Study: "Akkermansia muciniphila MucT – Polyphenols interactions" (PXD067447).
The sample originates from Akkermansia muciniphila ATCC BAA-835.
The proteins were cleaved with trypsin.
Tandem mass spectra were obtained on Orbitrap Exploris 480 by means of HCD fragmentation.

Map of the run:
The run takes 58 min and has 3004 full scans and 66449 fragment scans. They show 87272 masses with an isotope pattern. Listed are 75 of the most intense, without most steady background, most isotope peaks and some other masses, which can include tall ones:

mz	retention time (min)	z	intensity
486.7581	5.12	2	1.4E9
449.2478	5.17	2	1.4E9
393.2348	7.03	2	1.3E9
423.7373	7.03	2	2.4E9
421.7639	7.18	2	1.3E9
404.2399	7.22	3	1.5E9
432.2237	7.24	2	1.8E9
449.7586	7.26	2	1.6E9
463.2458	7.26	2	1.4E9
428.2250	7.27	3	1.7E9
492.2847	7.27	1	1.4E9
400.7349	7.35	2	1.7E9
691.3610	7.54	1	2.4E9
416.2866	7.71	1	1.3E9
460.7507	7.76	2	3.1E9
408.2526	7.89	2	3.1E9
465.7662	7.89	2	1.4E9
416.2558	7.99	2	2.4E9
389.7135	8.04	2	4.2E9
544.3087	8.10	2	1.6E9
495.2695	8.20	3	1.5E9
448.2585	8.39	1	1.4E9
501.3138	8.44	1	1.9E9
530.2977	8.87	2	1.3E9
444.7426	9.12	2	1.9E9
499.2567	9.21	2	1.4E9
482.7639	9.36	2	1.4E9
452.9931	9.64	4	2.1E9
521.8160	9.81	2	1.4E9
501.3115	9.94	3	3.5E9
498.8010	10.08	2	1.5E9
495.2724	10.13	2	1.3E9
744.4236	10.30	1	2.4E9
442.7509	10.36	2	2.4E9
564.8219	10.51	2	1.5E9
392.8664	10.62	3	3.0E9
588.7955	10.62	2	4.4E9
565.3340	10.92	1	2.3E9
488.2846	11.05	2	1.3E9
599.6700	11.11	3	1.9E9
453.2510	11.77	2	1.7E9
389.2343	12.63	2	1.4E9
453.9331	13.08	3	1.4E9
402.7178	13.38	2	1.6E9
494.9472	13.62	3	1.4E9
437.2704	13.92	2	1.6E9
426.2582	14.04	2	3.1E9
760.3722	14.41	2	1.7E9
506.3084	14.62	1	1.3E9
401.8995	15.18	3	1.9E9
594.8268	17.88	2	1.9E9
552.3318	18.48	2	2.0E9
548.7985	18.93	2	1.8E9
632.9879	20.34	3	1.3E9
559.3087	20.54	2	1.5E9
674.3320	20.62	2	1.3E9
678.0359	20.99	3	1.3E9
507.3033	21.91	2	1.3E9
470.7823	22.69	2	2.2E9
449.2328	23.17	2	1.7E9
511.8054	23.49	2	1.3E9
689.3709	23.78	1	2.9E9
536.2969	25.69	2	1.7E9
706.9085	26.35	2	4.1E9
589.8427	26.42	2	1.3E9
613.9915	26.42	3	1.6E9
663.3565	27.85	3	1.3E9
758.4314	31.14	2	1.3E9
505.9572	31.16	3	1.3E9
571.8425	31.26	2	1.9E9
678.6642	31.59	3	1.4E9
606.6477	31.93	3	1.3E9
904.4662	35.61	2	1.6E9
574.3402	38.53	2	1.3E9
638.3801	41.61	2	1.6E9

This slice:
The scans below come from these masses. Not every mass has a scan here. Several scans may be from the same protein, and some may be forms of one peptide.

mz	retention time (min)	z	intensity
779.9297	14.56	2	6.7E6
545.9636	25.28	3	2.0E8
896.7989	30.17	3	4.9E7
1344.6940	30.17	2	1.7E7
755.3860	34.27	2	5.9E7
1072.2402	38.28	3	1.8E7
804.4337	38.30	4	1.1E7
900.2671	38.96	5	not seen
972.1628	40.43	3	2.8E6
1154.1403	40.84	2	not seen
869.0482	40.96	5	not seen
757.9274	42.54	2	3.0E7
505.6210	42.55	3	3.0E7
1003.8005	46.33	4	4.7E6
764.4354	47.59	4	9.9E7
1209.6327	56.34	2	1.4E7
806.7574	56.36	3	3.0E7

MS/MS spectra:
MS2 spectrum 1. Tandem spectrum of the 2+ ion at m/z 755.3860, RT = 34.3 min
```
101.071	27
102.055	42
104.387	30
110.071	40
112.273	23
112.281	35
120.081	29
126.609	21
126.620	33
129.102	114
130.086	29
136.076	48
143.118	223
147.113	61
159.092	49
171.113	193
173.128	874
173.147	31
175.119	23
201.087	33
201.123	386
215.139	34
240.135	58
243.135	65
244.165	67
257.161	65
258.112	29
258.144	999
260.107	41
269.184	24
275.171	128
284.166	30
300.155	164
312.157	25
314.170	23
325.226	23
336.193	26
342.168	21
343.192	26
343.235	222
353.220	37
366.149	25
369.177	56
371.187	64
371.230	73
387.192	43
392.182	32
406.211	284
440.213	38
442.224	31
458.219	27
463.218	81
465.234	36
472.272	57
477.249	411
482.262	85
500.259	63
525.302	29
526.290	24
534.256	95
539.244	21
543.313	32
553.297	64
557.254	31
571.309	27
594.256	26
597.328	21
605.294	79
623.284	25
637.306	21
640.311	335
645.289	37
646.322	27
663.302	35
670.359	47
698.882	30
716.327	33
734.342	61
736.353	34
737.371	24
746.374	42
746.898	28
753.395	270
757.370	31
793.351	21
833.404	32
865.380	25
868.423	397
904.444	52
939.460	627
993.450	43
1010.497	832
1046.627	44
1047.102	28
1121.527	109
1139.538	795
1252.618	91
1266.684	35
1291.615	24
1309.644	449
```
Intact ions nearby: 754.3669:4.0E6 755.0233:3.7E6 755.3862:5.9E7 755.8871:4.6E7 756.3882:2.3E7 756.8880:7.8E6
Sequences that fit:
1) SLGLEAADLYAMQK - confident, 99%
From: ATP synthase subunit alpha (atpA, B2UNX6)
Peak assignments: 147.113 -> y1, 275.171 -> y2, 406.211 -> y3, 477.249 -> y4, 640.311 -> y5, 753.395 -> y6, 868.423 -> y7, 939.460 -> y8, 1010.497 -> y9, 1139.538 -> y10, 1252.618 -> y11, 1309.644 -> y12, 201.123 -> b2, 258.144 -> b3, 371.230 -> b4, 571.309 -> b6, 757.370 -> b8, 129.102 -> y1-H2O, 130.086 -> y1-NH3, 257.161 -> y2-H2O, 623.284 -> y5-NH3, 1121.527 -> y10-H2O, 646.322 -> y12-H2O++, 240.135 -> b3-H2O, 353.220 -> b4-H2O, 482.262 -> b5-H2O, 553.297 -> b6-H2O, 173.128 -> a2, 343.235 -> a4, 543.313 -> a6, 746.374 -> precursor-H2O++, 143.118 -> internal-LG-CO, 171.113 -> internal-LG, 201.087 -> internal-EA, 215.139 -> internal-LE-CO, 243.135 -> internal-LE, 260.107 -> internal-MQ, 300.155 -> internal-GLE, 314.170 -> internal-LEA, 366.149 -> internal-YAM, 392.182 -> internal-DLY, 463.218 -> internal-ADLY, 101.071 -> imm. Q, 102.055 -> imm. E, 136.076 -> imm. Y

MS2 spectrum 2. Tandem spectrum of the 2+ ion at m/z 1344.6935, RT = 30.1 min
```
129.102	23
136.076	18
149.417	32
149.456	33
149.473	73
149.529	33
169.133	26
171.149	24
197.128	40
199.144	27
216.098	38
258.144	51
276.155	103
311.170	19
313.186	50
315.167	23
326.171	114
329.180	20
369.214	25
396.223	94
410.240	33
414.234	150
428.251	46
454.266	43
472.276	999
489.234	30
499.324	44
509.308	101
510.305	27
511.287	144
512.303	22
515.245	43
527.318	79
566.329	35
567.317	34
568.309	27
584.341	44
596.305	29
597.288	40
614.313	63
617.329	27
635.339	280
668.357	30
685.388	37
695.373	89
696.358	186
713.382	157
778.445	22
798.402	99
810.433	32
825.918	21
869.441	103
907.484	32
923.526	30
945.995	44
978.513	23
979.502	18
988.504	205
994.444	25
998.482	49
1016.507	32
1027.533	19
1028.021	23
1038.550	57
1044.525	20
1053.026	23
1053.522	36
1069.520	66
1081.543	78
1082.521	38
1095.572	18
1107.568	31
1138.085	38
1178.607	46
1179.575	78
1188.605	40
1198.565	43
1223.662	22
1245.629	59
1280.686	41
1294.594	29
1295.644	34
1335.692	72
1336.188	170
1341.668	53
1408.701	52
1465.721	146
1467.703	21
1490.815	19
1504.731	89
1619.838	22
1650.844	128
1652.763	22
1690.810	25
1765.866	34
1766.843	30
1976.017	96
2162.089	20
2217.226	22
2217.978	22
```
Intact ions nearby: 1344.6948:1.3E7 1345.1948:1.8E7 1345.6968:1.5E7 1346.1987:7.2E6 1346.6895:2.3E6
Sequences that fit:
1) VVNTLGEPIDGKGPIEAEAYYPVEK - confident, 99%
From: ATP synthase subunit alpha (atpA, B2UNX6)
Peak assignments: 276.155 -> y2, 472.276 -> y4, 635.339 -> y5, 798.402 -> y6, 869.441 -> y7, 998.482 -> y8, 1069.520 -> y9, 1198.565 -> y10, 1408.701 -> y12, 1465.721 -> y13, 1650.844 -> y15, 825.918 -> y15++, 1765.866 -> y16, 1976.017 -> y18, 988.504 -> y18++, 1053.026 -> y19++, 2162.089 -> y20, 1081.543 -> y20++, 1138.085 -> y21++, 1188.605 -> y22++, 1245.629 -> y23++, 199.144 -> b2, 313.186 -> b3, 414.234 -> b4, 527.318 -> b5, 584.341 -> b6, 713.382 -> b7, 810.433 -> b8, 923.526 -> b9, 1038.550 -> b10, 1095.572 -> b11, 1223.662 -> b12, 1280.686 -> b13, 1490.815 -> b15, 945.995 -> b19++, 1027.533 -> b20++, 129.102 -> y1-H2O, 258.144 -> y2-H2O, 454.266 -> y4-H2O, 617.329 -> y5-H2O, 979.502 -> y18-H2O++, 1044.525 -> y19-NH3++, 396.223 -> b4-H2O, 509.308 -> b5-H2O, 566.329 -> b6-H2O, 567.317 -> b6-NH3, 695.373 -> b7-H2O, 696.358 -> b7-NH3, 171.149 -> a2, 499.324 -> a5, 685.388 -> a7, 1335.692 -> precursor-H2O++, 1336.188 -> precursor-NH3++, 169.133 -> internal-PV-CO, 197.128 -> internal-PV, 216.098 -> internal-NT, 311.170 -> internal-NTL-H2O, 315.167 -> internal-VNT, 326.171 -> internal-PID, 329.180 -> internal-NTL, 428.251 -> internal-VNTL, 489.234 -> internal-YPVE, 511.287 -> internal-PIDGK, 568.309 -> internal-PIDGKG, 136.076 -> imm. Y, 1053.522 -> y19++ M+1

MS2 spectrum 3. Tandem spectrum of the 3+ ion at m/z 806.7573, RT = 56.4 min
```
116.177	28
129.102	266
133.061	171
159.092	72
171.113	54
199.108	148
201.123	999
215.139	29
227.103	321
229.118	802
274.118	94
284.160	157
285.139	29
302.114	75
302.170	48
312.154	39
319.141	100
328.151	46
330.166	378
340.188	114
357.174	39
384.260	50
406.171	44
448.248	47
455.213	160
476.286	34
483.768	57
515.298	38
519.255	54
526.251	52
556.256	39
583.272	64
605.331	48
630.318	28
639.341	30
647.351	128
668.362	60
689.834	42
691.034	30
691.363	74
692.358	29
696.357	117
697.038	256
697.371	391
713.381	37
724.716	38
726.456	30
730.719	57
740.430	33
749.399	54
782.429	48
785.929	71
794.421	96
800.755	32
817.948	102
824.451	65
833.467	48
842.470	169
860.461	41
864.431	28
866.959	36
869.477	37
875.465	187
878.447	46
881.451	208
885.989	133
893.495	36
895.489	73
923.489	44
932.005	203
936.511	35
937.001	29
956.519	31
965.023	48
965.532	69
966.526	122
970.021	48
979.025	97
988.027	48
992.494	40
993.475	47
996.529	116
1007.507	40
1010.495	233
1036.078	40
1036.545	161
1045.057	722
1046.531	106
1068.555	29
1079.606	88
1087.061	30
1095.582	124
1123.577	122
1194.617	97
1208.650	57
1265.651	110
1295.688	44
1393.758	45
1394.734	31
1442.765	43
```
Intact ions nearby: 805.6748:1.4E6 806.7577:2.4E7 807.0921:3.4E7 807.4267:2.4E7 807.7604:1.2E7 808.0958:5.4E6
Sequences that fit:
1) DLTPEIDAGLKAAIESFKLSWN - confident, 99%
From: ATP synthase subunit alpha (atpA, B2UNX6)
Peak assignments: 133.061 -> y1, 319.141 -> y2, 406.171 -> y3, 519.255 -> y4, 647.351 -> y5, 794.421 -> y6, 881.451 -> y7, 1010.495 -> y8, 1123.577 -> y9, 1194.617 -> y10, 1265.651 -> y11, 1393.758 -> y12, 697.371 -> y12++, 782.429 -> y14++, 817.948 -> y15++, 875.465 -> y16++, 932.005 -> y17++, 996.529 -> y18++, 1045.057 -> y19++, 697.038 -> y19+++, 1095.582 -> y20++, 730.719 -> y20+++, 229.118 -> b2, 330.166 -> b3, 556.256 -> b5, 1295.688 -> b13, 302.114 -> y2-NH3, 630.318 -> y5-NH3, 864.431 -> y7-NH3, 993.475 -> y8-NH3, 923.489 -> y17-NH3++, 1036.545 -> y19-NH3++, 1087.061 -> y20-NH3++, 312.154 -> b3-H2O, 1007.507 -> b10-H2O, 639.341 -> b13-H2O++, 201.123 -> a2, 302.170 -> a3, 800.755 -> precursor-H2O+++, 171.113 -> internal-GL, 199.108 -> internal-TP, 215.139 -> internal-LT, 227.103 -> internal-PE, 274.118 -> internal-SW, 328.151 -> internal-TPE, 340.188 -> internal-PEI, 384.260 -> internal-LKAA, 455.213 -> internal-PEID, 476.286 -> internal-SFKL, 515.298 -> internal-KLSW, 526.251 -> internal-PEIDA, 583.272 -> internal-PEIDAG, 159.092 -> imm. W

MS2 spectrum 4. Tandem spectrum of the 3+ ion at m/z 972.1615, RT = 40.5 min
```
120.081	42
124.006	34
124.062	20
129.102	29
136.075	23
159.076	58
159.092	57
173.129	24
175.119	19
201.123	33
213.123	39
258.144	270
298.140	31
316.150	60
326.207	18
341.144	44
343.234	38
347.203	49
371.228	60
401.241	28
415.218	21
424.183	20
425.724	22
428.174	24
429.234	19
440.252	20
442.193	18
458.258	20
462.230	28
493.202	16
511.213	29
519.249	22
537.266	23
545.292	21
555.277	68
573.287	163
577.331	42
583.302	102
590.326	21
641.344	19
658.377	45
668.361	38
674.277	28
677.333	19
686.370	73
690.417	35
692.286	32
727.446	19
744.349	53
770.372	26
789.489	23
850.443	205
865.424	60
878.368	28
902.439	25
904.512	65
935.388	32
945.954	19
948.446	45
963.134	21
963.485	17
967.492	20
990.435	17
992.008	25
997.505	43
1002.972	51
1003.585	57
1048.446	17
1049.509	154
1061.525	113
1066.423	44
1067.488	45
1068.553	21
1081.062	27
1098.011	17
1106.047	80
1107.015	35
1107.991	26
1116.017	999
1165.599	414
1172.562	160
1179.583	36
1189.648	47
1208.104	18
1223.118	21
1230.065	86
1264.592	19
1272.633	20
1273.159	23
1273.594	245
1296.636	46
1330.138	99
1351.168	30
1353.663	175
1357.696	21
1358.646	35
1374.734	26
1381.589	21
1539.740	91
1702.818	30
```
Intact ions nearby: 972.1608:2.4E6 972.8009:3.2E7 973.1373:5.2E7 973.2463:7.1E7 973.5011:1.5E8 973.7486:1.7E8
Compared with scan 1, the neutral mass is about 1404.71 Da heavier. Shared peaks include scan 1's b2, b3 and b4.
Sequences that fit:
1) SLGLEAADLYAMQKGYFDDVPVDRIK - possible, 60%
From: ATP synthase subunit alpha (atpA, B2UNX6), if the peptide is right
Peak assignments: 727.446 -> y6, 1208.104 -> y21++, 1272.633 -> y22++, 201.123 -> b2, 258.144 -> b3, 371.228 -> b4, 129.102 -> y1-H2O, 173.129 -> a2, 343.234 -> a4, 120.081 -> imm. F, 136.075 -> imm. Y

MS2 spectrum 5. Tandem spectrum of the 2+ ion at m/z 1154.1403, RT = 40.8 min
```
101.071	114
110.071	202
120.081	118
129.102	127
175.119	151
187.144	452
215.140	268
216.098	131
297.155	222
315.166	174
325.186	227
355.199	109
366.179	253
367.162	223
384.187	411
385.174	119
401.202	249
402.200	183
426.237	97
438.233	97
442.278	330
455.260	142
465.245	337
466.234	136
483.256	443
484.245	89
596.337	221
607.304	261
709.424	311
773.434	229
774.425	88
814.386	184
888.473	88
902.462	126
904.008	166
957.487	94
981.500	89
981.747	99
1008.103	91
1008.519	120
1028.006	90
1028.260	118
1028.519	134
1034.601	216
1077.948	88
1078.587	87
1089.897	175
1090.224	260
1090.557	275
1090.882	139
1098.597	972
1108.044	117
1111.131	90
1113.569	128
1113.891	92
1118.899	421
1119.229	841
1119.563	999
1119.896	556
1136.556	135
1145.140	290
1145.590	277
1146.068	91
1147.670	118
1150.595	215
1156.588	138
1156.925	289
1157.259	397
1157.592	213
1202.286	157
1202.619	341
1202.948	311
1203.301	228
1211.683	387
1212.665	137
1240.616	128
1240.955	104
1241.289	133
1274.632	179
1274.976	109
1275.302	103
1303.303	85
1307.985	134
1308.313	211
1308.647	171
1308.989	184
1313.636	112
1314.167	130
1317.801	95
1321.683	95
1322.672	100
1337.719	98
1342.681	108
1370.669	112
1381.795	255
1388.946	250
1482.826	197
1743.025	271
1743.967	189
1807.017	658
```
Sequences that fit:
1) QSVSVPVQTGILPIDAM(ox)IPIGR - confident, 99%
From: ATP synthase subunit alpha (atpA, B2UNX6)
Peak assignments: 175.119 -> y1, 442.278 -> y4, 773.434 -> y7, 1098.597 -> y10, 1211.683 -> y11, 1381.795 -> y13, 1482.826 -> y14, 1807.017 -> y17, 904.008 -> y17++, 216.098 -> b2, 315.166 -> b3, 402.200 -> b4, 1034.601 -> y10-CH4SO, 1743.025 -> y17-CH4SO, 297.155 -> b3-H2O, 384.187 -> b4-H2O, 385.174 -> b4-NH3, 483.256 -> b5-H2O, 484.245 -> b5-NH3, 1078.587 -> b11-H2O, 101.071 -> a1, 1145.140 -> precursor-H2O++, 325.186 -> internal-PVQ, 426.237 -> internal-PVQT, 596.337 -> internal-PVQTGI

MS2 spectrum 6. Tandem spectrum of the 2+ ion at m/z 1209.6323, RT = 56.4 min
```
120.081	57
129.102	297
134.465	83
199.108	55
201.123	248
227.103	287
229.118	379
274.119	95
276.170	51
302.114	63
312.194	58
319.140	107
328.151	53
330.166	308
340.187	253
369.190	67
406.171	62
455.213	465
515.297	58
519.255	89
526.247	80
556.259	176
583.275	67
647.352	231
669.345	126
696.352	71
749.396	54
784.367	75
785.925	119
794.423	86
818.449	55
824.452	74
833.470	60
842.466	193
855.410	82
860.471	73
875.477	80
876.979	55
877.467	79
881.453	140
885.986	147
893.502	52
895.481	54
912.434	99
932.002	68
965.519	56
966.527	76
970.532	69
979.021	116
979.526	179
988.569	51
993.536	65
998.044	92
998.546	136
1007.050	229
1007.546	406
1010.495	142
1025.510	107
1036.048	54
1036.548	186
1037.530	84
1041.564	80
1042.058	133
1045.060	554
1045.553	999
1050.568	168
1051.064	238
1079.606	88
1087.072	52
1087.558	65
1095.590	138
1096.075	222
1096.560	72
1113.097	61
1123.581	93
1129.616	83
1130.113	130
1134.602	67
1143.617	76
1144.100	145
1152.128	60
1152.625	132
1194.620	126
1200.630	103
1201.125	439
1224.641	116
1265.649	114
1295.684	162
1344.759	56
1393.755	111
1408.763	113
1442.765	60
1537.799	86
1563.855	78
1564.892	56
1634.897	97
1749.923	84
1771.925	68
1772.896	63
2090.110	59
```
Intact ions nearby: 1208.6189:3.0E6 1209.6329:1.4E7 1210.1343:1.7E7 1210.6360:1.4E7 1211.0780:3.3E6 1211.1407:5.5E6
Same neutral mass as scan 3, at another charge and at about the same time. The peaks in common include scan 3's y9, y10, y11, y12, y16++, y17++, y19++ and y20++.
Sequences that fit:
1) DLTPEIDAGLKAAIESFKLSWN - confident, 99%
From: ATP synthase subunit alpha (atpA, B2UNX6)
Peak assignments: 319.140 -> y2, 406.171 -> y3, 519.255 -> y4, 647.352 -> y5, 794.423 -> y6, 881.453 -> y7, 1010.495 -> y8, 1123.581 -> y9, 1194.620 -> y10, 1265.649 -> y11, 1393.755 -> y12, 1563.855 -> y14, 1634.897 -> y15, 1749.923 -> y16, 875.477 -> y16++, 932.002 -> y17++, 1045.060 -> y19++, 1095.590 -> y20++, 1152.128 -> y21++, 229.118 -> b2, 330.166 -> b3, 556.259 -> b5, 669.345 -> b6, 784.367 -> b7, 855.410 -> b8, 912.434 -> b9, 1025.510 -> b10, 1224.641 -> b12, 1295.684 -> b13, 1408.763 -> b14, 1537.799 -> b15, 1771.925 -> b17, 1007.050 -> b19++, 1050.568 -> b20++, 1143.617 -> b21++, 302.114 -> y2-NH3, 1036.048 -> y19-H2O++, 1036.548 -> y19-NH3++, 1087.072 -> y20-NH3++, 877.467 -> b17-H2O++, 998.044 -> b19-H2O++, 998.546 -> b19-NH3++, 1041.564 -> b20-H2O++, 1042.058 -> b20-NH3++, 1134.602 -> b21-H2O++, 201.123 -> a2, 1200.630 -> precursor-H2O++, 1201.125 -> precursor-NH3++, 199.108 -> internal-TP, 227.103 -> internal-PE, 274.119 -> internal-SW, 276.170 -> internal-FK, 312.194 -> internal-LTP, 328.151 -> internal-TPE, 340.187 -> internal-PEI, 455.213 -> internal-PEID, 515.297 -> internal-KLSW, 583.275 -> internal-PEIDAG, 120.081 -> imm. F, 1007.546 -> b19++ M+1, 1045.553 -> y19++ M+1, 1051.064 -> b20++ M+1, 1152.625 -> y21++ M+1

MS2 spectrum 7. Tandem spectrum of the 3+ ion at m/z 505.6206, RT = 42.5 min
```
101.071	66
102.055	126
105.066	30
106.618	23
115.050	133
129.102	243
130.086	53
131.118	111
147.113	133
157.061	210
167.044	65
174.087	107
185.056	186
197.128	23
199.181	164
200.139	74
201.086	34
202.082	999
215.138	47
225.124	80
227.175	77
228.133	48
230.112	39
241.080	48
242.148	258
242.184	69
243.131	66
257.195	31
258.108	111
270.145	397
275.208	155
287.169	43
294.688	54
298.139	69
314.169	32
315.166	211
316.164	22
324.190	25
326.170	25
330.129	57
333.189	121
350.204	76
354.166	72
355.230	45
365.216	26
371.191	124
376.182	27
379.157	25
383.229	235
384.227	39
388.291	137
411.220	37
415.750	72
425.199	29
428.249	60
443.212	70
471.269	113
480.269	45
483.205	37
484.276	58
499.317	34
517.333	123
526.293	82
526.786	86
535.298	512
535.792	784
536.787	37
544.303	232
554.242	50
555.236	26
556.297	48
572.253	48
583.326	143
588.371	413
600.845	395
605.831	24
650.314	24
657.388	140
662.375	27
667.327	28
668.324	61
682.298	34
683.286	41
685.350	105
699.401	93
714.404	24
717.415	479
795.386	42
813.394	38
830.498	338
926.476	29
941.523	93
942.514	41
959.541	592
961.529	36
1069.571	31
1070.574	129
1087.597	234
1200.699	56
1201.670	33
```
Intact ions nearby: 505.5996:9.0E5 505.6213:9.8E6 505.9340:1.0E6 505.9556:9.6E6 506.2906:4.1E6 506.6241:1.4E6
Sequences that fit:
1) SNILQELEAEIKK - confident, 99%
From: ATP synthase subunit alpha (atpA, B2UNX6)
Peak assignments: 147.113 -> y1, 275.208 -> y2, 388.291 -> y3, 517.333 -> y4, 588.371 -> y5, 294.688 -> y5++, 717.415 -> y6, 830.498 -> y7, 415.750 -> y7++, 959.541 -> y8, 480.269 -> y8++, 1087.597 -> y9, 544.303 -> y9++, 600.845 -> y10++, 657.388 -> y11++, 714.404 -> y12++, 202.082 -> b2, 315.166 -> b3, 428.249 -> b4, 685.350 -> b6, 129.102 -> y1-H2O, 130.086 -> y1-NH3, 257.195 -> y2-H2O, 699.401 -> y6-H2O, 350.204 -> y6-H2O++, 941.523 -> y8-H2O, 942.514 -> y8-NH3, 471.269 -> y8-H2O++, 1070.574 -> y9-NH3, 535.298 -> y9-H2O++, 535.792 -> y9-NH3++, 185.056 -> b2-NH3, 298.139 -> b3-NH3, 411.220 -> b4-NH3, 668.324 -> b6-NH3, 174.087 -> a2, 287.169 -> a3, 199.181 -> internal-IL-CO, 200.139 -> internal-NI-CO, 201.086 -> internal-EA, 227.175 -> internal-IL, 228.133 -> internal-NI, 230.112 -> internal-QE-CO, 242.148 -> internal-LQ, 242.184 -> internal-IK, 258.108 -> internal-QE, 314.169 -> internal-LEA, 330.129 -> internal-EAE, 371.191 -> internal-LQE, 443.212 -> internal-ELEA, 484.276 -> internal-ILQE, 101.071 -> imm. Q, 102.055 -> imm. E

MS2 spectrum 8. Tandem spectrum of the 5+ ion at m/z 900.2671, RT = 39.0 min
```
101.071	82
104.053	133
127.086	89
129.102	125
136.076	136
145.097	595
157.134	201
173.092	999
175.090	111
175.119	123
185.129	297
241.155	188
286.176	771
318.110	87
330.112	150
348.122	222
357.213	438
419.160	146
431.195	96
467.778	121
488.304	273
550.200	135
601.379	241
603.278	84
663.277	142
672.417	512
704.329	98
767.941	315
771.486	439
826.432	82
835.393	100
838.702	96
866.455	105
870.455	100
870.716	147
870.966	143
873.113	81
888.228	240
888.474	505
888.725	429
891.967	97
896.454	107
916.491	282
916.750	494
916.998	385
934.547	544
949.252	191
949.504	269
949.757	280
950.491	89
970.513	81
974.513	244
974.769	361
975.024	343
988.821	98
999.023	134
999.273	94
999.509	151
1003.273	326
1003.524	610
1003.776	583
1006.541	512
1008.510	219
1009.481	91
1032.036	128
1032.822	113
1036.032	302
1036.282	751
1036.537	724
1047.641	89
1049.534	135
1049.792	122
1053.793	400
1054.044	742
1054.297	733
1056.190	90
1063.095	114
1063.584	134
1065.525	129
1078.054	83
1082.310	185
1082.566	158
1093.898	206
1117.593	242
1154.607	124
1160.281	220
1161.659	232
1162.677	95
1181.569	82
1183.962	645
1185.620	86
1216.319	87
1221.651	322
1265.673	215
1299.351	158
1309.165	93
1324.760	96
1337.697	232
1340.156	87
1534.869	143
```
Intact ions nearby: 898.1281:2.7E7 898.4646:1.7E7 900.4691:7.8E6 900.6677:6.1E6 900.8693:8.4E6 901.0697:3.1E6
Sequences that fit:
1) TAIAMDTMIAQAEQNRLAEEGKLPDHQPLYNIYVAIGQKR - confident, 99%
From: ATP synthase subunit alpha (atpA, B2UNX6)
Peak assignments: 175.119 -> y1, 601.379 -> y5, 672.417 -> y6, 771.486 -> y7, 934.547 -> y8, 467.778 -> y8++, 1047.641 -> y9, 1161.659 -> y10, 1534.869 -> y13, 767.941 -> y13++, 1006.541 -> y17++, 1063.095 -> y18++, 1093.898 -> y28+++, 1117.593 -> y29+++, 1160.281 -> y30+++, 1183.962 -> y31+++, 1221.651 -> y32+++, 173.092 -> b2, 286.176 -> b3, 357.213 -> b4, 603.278 -> b6, 704.329 -> b7, 949.504 -> y16-NH3++, 145.097 -> a2, 318.110 -> internal-AMD, 330.112 -> internal-MDT-H2O, 348.122 -> internal-MDT, 419.160 -> internal-AMDT, 431.195 -> internal-IAMD, 101.071 -> imm. Q, 104.053 -> imm. M, 136.076 -> imm. Y

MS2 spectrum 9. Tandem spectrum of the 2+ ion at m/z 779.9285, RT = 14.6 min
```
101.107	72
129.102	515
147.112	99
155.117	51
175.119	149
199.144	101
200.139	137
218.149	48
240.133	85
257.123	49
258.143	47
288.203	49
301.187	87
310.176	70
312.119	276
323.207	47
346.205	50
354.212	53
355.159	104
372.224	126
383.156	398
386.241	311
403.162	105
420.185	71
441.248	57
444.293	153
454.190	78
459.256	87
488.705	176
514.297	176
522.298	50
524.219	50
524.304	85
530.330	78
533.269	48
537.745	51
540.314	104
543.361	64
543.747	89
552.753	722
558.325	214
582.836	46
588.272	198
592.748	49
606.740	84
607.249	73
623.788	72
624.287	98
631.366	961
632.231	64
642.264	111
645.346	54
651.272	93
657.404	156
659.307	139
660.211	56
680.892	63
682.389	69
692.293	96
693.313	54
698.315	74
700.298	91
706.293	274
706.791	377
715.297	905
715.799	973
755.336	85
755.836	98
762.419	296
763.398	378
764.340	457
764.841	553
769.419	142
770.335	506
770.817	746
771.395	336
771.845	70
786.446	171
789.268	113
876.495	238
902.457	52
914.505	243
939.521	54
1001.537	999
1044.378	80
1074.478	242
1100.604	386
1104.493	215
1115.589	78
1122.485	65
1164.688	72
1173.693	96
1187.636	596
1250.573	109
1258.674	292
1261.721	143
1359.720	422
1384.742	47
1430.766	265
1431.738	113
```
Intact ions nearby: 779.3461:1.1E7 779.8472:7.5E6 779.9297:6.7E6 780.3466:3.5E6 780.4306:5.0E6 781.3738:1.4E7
Sequences that fit:
1) KATASVSQENVGVIR - confident, 99%
From: ATP synthase subunit alpha (atpA, B2UNX6)
Peak assignments: 175.119 -> y1, 288.203 -> y2, 444.293 -> y4, 543.361 -> y5, 657.404 -> y6, 786.446 -> y7, 914.505 -> y8, 1001.537 -> y9, 1100.604 -> y10, 1187.636 -> y11, 1258.674 -> y12, 1359.720 -> y13, 1430.766 -> y14, 200.139 -> b2, 301.187 -> b3, 372.224 -> b4, 459.256 -> b5, 558.325 -> b6, 902.457 -> b9, 1384.742 -> b14, 769.419 -> y7-NH3, 354.212 -> b4-H2O, 441.248 -> b5-H2O, 540.314 -> b6-H2O, 101.107 -> a1, 530.330 -> a6, 240.133 -> internal-ASV-H2O, 258.143 -> internal-ASV
Probably co-isolated: VVVPPKGAAPSAVPAAK (2+, m/z 779.97): 147.112 -> y1, 199.144 -> b2, 218.149 -> y2, 386.241 -> y4, 939.521 -> y11, 1173.693 -> b13, 1261.721 -> y14

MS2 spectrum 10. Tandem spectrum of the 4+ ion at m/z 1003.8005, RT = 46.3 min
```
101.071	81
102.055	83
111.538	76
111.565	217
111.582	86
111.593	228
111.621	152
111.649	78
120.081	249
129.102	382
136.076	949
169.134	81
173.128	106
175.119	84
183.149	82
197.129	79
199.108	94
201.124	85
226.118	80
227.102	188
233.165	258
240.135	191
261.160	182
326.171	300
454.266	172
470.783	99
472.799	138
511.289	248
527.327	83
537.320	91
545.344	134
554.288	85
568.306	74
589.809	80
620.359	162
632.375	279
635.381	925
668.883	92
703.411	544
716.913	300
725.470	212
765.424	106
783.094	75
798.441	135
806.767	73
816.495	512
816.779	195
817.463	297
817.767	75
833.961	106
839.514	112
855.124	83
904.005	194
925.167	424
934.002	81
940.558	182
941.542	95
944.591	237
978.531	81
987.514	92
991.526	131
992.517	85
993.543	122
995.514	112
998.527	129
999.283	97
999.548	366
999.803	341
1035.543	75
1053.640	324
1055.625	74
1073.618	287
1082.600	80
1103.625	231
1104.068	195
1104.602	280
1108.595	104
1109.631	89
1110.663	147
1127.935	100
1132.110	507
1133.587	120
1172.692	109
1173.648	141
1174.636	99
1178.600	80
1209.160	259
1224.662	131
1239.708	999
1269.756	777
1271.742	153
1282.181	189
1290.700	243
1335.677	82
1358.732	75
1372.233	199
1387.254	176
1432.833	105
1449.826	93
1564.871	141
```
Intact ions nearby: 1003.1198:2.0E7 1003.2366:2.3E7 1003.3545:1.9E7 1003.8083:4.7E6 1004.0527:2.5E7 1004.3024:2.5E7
Sequences that fit:
1) SLLGRVVNTLGEPIDGKGPIEAEAYYPVEKIASGIISR - confident, 99%
From: ATP synthase subunit alpha (atpA, B2UNX6)
Peak assignments: 175.119 -> y1, 545.344 -> y5, 632.375 -> y6, 703.411 -> y7, 816.495 -> y8, 944.591 -> y9, 472.799 -> y9++, 537.320 -> y10++, 1172.692 -> y11, 1269.756 -> y12, 635.381 -> y12++, 1432.833 -> y13, 716.913 -> y13++, 798.441 -> y14++, 833.961 -> y15++, 934.002 -> y17++, 998.527 -> y18++, 1132.110 -> y21++, 1224.662 -> y23++, 816.779 -> y23+++, 1282.181 -> y24++, 855.124 -> y24+++, 1387.254 -> y26++, 925.167 -> y26+++, 201.124 -> b2, 527.327 -> b5, 725.470 -> b7, 839.514 -> b8, 940.558 -> b9, 470.783 -> b9++, 1053.640 -> b10, 1110.663 -> b11, 1239.708 -> b12, 620.359 -> b12++, 668.883 -> b13++, 1564.871 -> b15, 904.005 -> b18++, 1173.648 -> b23++, 1209.160 -> b24++, 1290.700 -> b25++, 1372.233 -> b26++, 1055.625 -> y10-H2O, 173.128 -> a2, 999.548 -> precursor-NH3++++, 169.134 -> internal-PV-CO, 197.129 -> internal-PV, 199.108 -> internal-EP-CO, 227.102 -> internal-EP, 326.171 -> internal-PID, 454.266 -> internal-PVEK, 511.289 -> internal-PIDGK, 568.306 -> internal-PIDGKG, 102.055 -> imm. E, 136.076 -> imm. Y, 999.803 -> precursor-NH3++++ M+1

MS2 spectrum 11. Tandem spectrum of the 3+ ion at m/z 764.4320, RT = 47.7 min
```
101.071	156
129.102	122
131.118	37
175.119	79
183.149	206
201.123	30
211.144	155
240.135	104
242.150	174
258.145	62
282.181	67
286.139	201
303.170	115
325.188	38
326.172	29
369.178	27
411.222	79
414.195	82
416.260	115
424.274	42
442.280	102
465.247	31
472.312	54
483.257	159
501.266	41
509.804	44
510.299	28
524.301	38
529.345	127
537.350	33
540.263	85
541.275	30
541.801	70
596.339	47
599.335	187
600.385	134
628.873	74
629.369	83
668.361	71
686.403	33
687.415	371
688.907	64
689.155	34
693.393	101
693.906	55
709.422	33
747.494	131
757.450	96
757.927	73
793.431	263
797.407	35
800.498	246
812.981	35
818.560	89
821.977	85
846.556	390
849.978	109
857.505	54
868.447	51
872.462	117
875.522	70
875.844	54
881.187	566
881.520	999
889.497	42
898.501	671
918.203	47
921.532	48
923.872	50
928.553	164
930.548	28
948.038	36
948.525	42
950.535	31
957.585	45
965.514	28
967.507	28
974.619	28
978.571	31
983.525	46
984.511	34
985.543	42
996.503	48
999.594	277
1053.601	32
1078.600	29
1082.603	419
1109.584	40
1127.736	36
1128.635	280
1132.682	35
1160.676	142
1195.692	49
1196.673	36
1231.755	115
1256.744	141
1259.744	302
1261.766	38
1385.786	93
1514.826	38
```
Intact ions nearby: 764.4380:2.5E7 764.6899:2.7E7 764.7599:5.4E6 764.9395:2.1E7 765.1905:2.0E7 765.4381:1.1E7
Against scan 5, this peptide measures about 15.99 Da lighter. Shared peaks include scan 5's y1 and y4. Shifted by that mass: scan 5's y7 to 757.450, y10 to 1082.603, y11 to 1195.692.
Sequences that fit:
1) QSVSVPVQTGILPIDAMIPIGR - probable, 90%
From: ATP synthase subunit alpha (atpA, B2UNX6)
Peak assignments: 175.119 -> y1, 442.280 -> y4, 686.403 -> y6, 757.450 -> y7, 872.462 -> y8, 985.543 -> y9, 1082.603 -> y10, 541.801 -> y10++, 1195.692 -> y11, 501.266 -> b5, 983.525 -> b10, 483.257 -> b5-H2O, 965.514 -> b10-H2O, 1078.600 -> b11-H2O, 101.071 -> a1
Probably co-isolated: GDIQPGIRLPLVPLAEEKEAQLSALLQR (4+, m/z 764.44): 286.139 -> b3, 414.195 -> b4, 416.260 -> y3, 529.345 -> y4, 600.385 -> y5, 687.415 -> y6, 800.498 -> y7, 928.553 -> y8, 950.535 -> b9, 999.594 -> y9, 1128.635 -> y10, 1160.676 -> b11, 1259.744 -> b12, 1514.826 -> y13

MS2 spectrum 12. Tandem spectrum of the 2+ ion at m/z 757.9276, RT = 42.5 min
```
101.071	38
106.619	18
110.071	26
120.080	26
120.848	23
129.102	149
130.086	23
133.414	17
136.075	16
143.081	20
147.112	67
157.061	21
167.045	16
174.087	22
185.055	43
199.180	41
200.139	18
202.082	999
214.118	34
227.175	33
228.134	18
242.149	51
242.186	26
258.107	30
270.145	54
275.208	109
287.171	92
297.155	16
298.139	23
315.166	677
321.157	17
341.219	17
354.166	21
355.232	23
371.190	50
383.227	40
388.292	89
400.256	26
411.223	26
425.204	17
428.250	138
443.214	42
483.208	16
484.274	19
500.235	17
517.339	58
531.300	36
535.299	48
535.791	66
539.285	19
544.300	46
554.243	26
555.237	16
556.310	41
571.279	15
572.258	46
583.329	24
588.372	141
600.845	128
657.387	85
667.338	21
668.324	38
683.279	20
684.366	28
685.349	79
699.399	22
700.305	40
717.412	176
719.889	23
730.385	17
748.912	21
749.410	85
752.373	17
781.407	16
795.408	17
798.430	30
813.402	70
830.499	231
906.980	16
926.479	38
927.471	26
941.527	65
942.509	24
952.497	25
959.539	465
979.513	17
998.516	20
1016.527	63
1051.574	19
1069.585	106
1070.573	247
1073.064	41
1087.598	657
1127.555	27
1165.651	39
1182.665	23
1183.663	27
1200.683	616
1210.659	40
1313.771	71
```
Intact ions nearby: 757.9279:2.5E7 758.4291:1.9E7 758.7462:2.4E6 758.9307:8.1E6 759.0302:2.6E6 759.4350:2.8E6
The same neutral mass as scan 7, at another charge and at about the same time. Recurring here: scan 7's y5, y6, y7, y8, y9, y9++, y10++ and y11++.
Sequences that fit:
1) SNILQELEAEIKK - confident, 99%
From: ATP synthase subunit alpha (atpA, B2UNX6)
Peak assignments: 147.112 -> y1, 275.208 -> y2, 388.292 -> y3, 517.339 -> y4, 588.372 -> y5, 717.412 -> y6, 830.499 -> y7, 959.539 -> y8, 1087.598 -> y9, 544.300 -> y9++, 1200.683 -> y10, 600.845 -> y10++, 1313.771 -> y11, 657.387 -> y11++, 202.082 -> b2, 315.166 -> b3, 428.250 -> b4, 556.310 -> b5, 685.349 -> b6, 798.430 -> b7, 927.471 -> b8, 998.516 -> b9, 1127.555 -> b10, 129.102 -> y1-H2O, 130.086 -> y1-NH3, 699.399 -> y6-H2O, 941.527 -> y8-H2O, 942.509 -> y8-NH3, 1069.585 -> y9-H2O, 1070.573 -> y9-NH3, 535.299 -> y9-H2O++, 535.791 -> y9-NH3++, 1182.665 -> y10-H2O, 1183.663 -> y10-NH3, 185.055 -> b2-NH3, 297.155 -> b3-H2O, 298.139 -> b3-NH3, 411.223 -> b4-NH3, 539.285 -> b5-NH3, 667.338 -> b6-H2O, 668.324 -> b6-NH3, 781.407 -> b7-NH3, 174.087 -> a2, 287.171 -> a3, 400.256 -> a4, 748.912 -> precursor-H2O++, 749.410 -> precursor-NH3++, 199.180 -> internal-IL-CO, 200.139 -> internal-NI-CO, 227.175 -> internal-IL, 228.134 -> internal-NI, 242.149 -> internal-LQ, 242.186 -> internal-IK, 258.107 -> internal-QE, 341.219 -> internal-NIL, 355.232 -> internal-ILQ, 371.190 -> internal-LQE, 443.214 -> internal-ELEA, 484.274 -> internal-ILQE, 500.235 -> internal-QELE, 101.071 -> imm. Q

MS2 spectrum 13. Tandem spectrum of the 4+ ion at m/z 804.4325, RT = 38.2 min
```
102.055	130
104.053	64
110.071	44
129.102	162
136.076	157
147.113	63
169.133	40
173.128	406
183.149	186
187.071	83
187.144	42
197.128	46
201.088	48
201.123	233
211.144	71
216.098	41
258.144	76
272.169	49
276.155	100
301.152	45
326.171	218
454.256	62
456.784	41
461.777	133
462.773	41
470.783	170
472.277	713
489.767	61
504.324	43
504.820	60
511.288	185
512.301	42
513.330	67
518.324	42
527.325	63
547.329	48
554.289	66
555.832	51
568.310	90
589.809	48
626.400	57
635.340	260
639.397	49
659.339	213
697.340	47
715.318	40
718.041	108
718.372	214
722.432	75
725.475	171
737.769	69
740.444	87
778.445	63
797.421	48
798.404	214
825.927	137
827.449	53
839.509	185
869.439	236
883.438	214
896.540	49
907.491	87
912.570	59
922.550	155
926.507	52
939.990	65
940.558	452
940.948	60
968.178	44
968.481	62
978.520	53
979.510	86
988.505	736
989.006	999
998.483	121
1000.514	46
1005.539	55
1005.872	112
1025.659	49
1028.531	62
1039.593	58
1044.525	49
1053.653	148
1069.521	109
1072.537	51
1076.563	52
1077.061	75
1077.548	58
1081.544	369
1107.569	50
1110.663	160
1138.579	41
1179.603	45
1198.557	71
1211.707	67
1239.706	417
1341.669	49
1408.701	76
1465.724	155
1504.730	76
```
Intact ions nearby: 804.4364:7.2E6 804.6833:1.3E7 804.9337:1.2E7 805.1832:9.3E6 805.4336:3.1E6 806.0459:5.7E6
Compared with scan 2, the neutral mass is about 526.33 Da heavier. The peaks in common include scan 2's y8, y9, y10, y12, y13, y15++, y18++ and y20++. Moved by the same mass: scan 2's b3 to 839.509 (b8 here), b4 to 940.558 (b9 here), b6 to 1110.663 (b11 here), b7 to 1239.706 (b12 here).
Sequences that fit:
1) SLLGRVVNTLGEPIDGKGPIEAEAYYPVEK - confident, 99%
From: ATP synthase subunit alpha (atpA, B2UNX6)
Peak assignments: 147.113 -> y1, 276.155 -> y2, 472.277 -> y4, 635.340 -> y5, 798.404 -> y6, 869.439 -> y7, 998.483 -> y8, 1069.521 -> y9, 1198.557 -> y10, 1408.701 -> y12, 1465.724 -> y13, 825.927 -> y15++, 883.438 -> y16++, 988.505 -> y18++, 659.339 -> y18+++, 1081.544 -> y20++, 1005.539 -> y28+++, 201.123 -> b2, 527.325 -> b5, 626.400 -> b6, 839.509 -> b8, 940.558 -> b9, 470.783 -> b9++, 1110.663 -> b11, 555.832 -> b11++, 1239.706 -> b12, 129.102 -> y1-H2O, 258.144 -> y2-H2O, 1072.537 -> y20-H2O++, 1179.603 -> y22-H2O++, 922.550 -> b9-H2O, 461.777 -> b9-H2O++, 518.324 -> b10-H2O++, 173.128 -> a2, 1211.707 -> a12, 169.133 -> internal-PV-CO, 183.149 -> internal-PI-CO, 187.071 -> internal-GE, 197.128 -> internal-PV, 201.088 -> internal-EA, 211.144 -> internal-PI, 216.098 -> internal-NT, 301.152 -> internal-DGK, 326.171 -> internal-PID, 511.288 -> internal-PIDGK, 568.310 -> internal-PIDGKG, 102.055 -> imm. E, 136.076 -> imm. Y, 989.006 -> y18++ M+1, 1005.872 -> y28+++ M+1

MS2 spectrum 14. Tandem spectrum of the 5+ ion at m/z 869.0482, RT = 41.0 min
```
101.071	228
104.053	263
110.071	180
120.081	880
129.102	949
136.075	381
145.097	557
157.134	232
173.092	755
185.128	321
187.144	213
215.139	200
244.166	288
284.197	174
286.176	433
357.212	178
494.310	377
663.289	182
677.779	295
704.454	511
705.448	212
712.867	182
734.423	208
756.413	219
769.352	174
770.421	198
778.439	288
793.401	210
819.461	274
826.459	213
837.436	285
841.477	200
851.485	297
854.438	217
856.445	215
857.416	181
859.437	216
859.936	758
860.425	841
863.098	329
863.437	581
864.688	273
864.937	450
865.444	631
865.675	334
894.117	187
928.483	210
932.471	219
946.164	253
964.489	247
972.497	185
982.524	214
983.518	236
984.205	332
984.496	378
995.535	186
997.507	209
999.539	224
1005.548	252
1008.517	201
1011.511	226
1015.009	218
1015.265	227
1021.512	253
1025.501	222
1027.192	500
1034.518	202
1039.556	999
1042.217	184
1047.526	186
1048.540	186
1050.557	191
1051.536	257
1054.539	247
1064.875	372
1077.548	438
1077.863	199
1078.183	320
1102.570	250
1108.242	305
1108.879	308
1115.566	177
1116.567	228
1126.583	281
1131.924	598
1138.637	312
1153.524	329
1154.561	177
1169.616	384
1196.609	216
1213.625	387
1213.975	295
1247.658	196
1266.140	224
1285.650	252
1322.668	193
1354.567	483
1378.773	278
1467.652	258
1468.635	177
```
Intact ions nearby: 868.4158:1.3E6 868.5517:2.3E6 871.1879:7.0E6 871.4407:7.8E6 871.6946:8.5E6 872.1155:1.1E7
Compared with scan 8, the neutral mass is about 156.09 Da lighter. The peaks in common include that scan's b2, b3 and b4. Moved by the same mass, divided by the ion's charge: that scan's y8 to 778.439 (y7 here), y13 to 1378.773 (y12 here), y17++ to 928.483 (y16++ here), y30+++ to 1108.242 (y29+++ here), y31+++ to 1131.924 (y30+++ here).
Sequences that fit:
1) TAIAMDTMIAQAEQNRLAEEGKLPDHQPLYNIYVAIGQK - possible, 60%
From: ATP synthase subunit alpha (atpA, B2UNX6), if the peptide is right
Peak assignments: 778.439 -> y7, 1378.773 -> y12, 928.483 -> y16++, 1108.242 -> y29+++, 1131.924 -> y30+++, 1169.616 -> y31+++, 173.092 -> b2, 286.176 -> b3, 357.212 -> b4, 129.102 -> y1-H2O, 145.097 -> a2, 865.444 -> precursor-H2O^5, 101.071 -> imm. Q, 104.053 -> imm. M, 110.071 -> imm. H, 136.075 -> imm. Y

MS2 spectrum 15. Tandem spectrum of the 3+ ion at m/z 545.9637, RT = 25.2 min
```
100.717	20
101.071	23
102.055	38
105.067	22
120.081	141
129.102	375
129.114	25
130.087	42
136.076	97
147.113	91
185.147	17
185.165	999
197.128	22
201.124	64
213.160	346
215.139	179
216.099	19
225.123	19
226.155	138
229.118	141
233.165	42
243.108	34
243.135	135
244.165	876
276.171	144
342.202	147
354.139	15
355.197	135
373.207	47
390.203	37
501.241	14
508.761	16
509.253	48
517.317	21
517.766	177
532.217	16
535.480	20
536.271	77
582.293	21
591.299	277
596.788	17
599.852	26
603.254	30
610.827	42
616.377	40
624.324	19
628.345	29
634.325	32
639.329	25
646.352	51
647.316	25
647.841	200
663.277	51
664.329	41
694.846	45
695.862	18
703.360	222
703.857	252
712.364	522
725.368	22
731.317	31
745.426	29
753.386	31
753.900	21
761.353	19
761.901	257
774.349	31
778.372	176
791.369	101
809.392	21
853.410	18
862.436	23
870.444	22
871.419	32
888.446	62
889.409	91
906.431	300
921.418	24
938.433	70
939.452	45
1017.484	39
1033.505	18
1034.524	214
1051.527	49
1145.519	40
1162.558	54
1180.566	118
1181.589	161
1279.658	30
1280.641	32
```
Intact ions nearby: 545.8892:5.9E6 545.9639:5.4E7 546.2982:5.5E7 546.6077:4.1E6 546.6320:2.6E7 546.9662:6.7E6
Sequences that fit:
1) IVELFKQNQYEPK - confident, 99%
From: ATP synthase subunit alpha (atpA, B2UNX6)
Peak assignments: 147.113 -> y1, 244.165 -> y2, 373.207 -> y3, 536.271 -> y4, 664.329 -> y5, 778.372 -> y6, 906.431 -> y7, 1034.524 -> y8, 517.766 -> y8++, 1181.589 -> y9, 591.299 -> y9++, 647.841 -> y10++, 712.364 -> y11++, 761.901 -> y12++, 213.160 -> b2, 342.202 -> b3, 129.102 -> y1-H2O, 130.087 -> y1-NH3, 226.155 -> y2-H2O, 355.197 -> y3-H2O, 889.409 -> y7-NH3, 508.761 -> y8-H2O++, 509.253 -> y8-NH3++, 582.293 -> y9-H2O++, 639.329 -> y10-NH3++, 703.360 -> y11-H2O++, 753.386 -> y12-NH3++, 185.165 -> a2, 201.124 -> internal-VE-CO, 215.139 -> internal-EL-CO, 225.123 -> internal-EL-H2O, 229.118 -> internal-VE, 243.108 -> internal-QN, 243.135 -> internal-EL, 276.171 -> internal-FK, 390.203 -> internal-ELF, 101.071 -> imm. Q, 102.055 -> imm. E, 120.081 -> imm. F, 136.076 -> imm. Y, 703.857 -> y11-H2O++ M+1
Probably co-isolated: REDMAQYQSLIQR (3+, m/z 546.61): 532.217 -> b4, 603.254 -> b5, 616.377 -> y5, 731.317 -> b6

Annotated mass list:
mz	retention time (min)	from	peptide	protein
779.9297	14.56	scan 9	KATASVSQENVGVIR	atpA
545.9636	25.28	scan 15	IVELFKQNQYEPK	atpA
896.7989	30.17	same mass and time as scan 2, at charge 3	VVNTLGEPIDGKGPIEAEAYYPVEK	atpA
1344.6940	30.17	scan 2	VVNTLGEPIDGKGPIEAEAYYPVEK	atpA
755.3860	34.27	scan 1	SLGLEAADLYAMQK	atpA
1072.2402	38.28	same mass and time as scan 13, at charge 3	SLLGRVVNTLGEPIDGKGPIEAEAYYPVEK	atpA
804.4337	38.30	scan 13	SLLGRVVNTLGEPIDGKGPIEAEAYYPVEK	atpA
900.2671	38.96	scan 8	TAIAMDTMIAQAEQNRLAEEGKLPDHQPLYNIYVAIGQKR	atpA
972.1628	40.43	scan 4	SLGLEAADLYAMQKGYFDDVPVDRIK (uncertain)	atpA, if the peptide is right
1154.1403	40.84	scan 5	QSVSVPVQTGILPIDAM(ox)IPIGR	atpA
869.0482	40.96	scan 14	TAIAMDTMIAQAEQNRLAEEGKLPDHQPLYNIYVAIGQK (uncertain)	atpA, if the peptide is right
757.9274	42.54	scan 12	SNILQELEAEIKK	atpA
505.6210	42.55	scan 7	SNILQELEAEIKK	atpA
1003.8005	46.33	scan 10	SLLGRVVNTLGEPIDGKGPIEAEAYYPVEKIASGIISR	atpA
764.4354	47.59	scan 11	QSVSVPVQTGILPIDAMIPIGR	atpA
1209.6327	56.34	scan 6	DLTPEIDAGLKAAIESFKLSWN	atpA
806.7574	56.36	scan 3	DLTPEIDAGLKAAIESFKLSWN	atpA

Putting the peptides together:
- Scans 1, 2, 3, 5, 6, 7, 8, 9, 10, 11, 12, 13 and 15: 10 peptides of ATP synthase subunit alpha (atpA, B2UNX6). These scans cover residues 2-28, 98-157, 172-211, 425-451 and 489-510 of its 510 residues. Scans 4 and 14 may belong here too.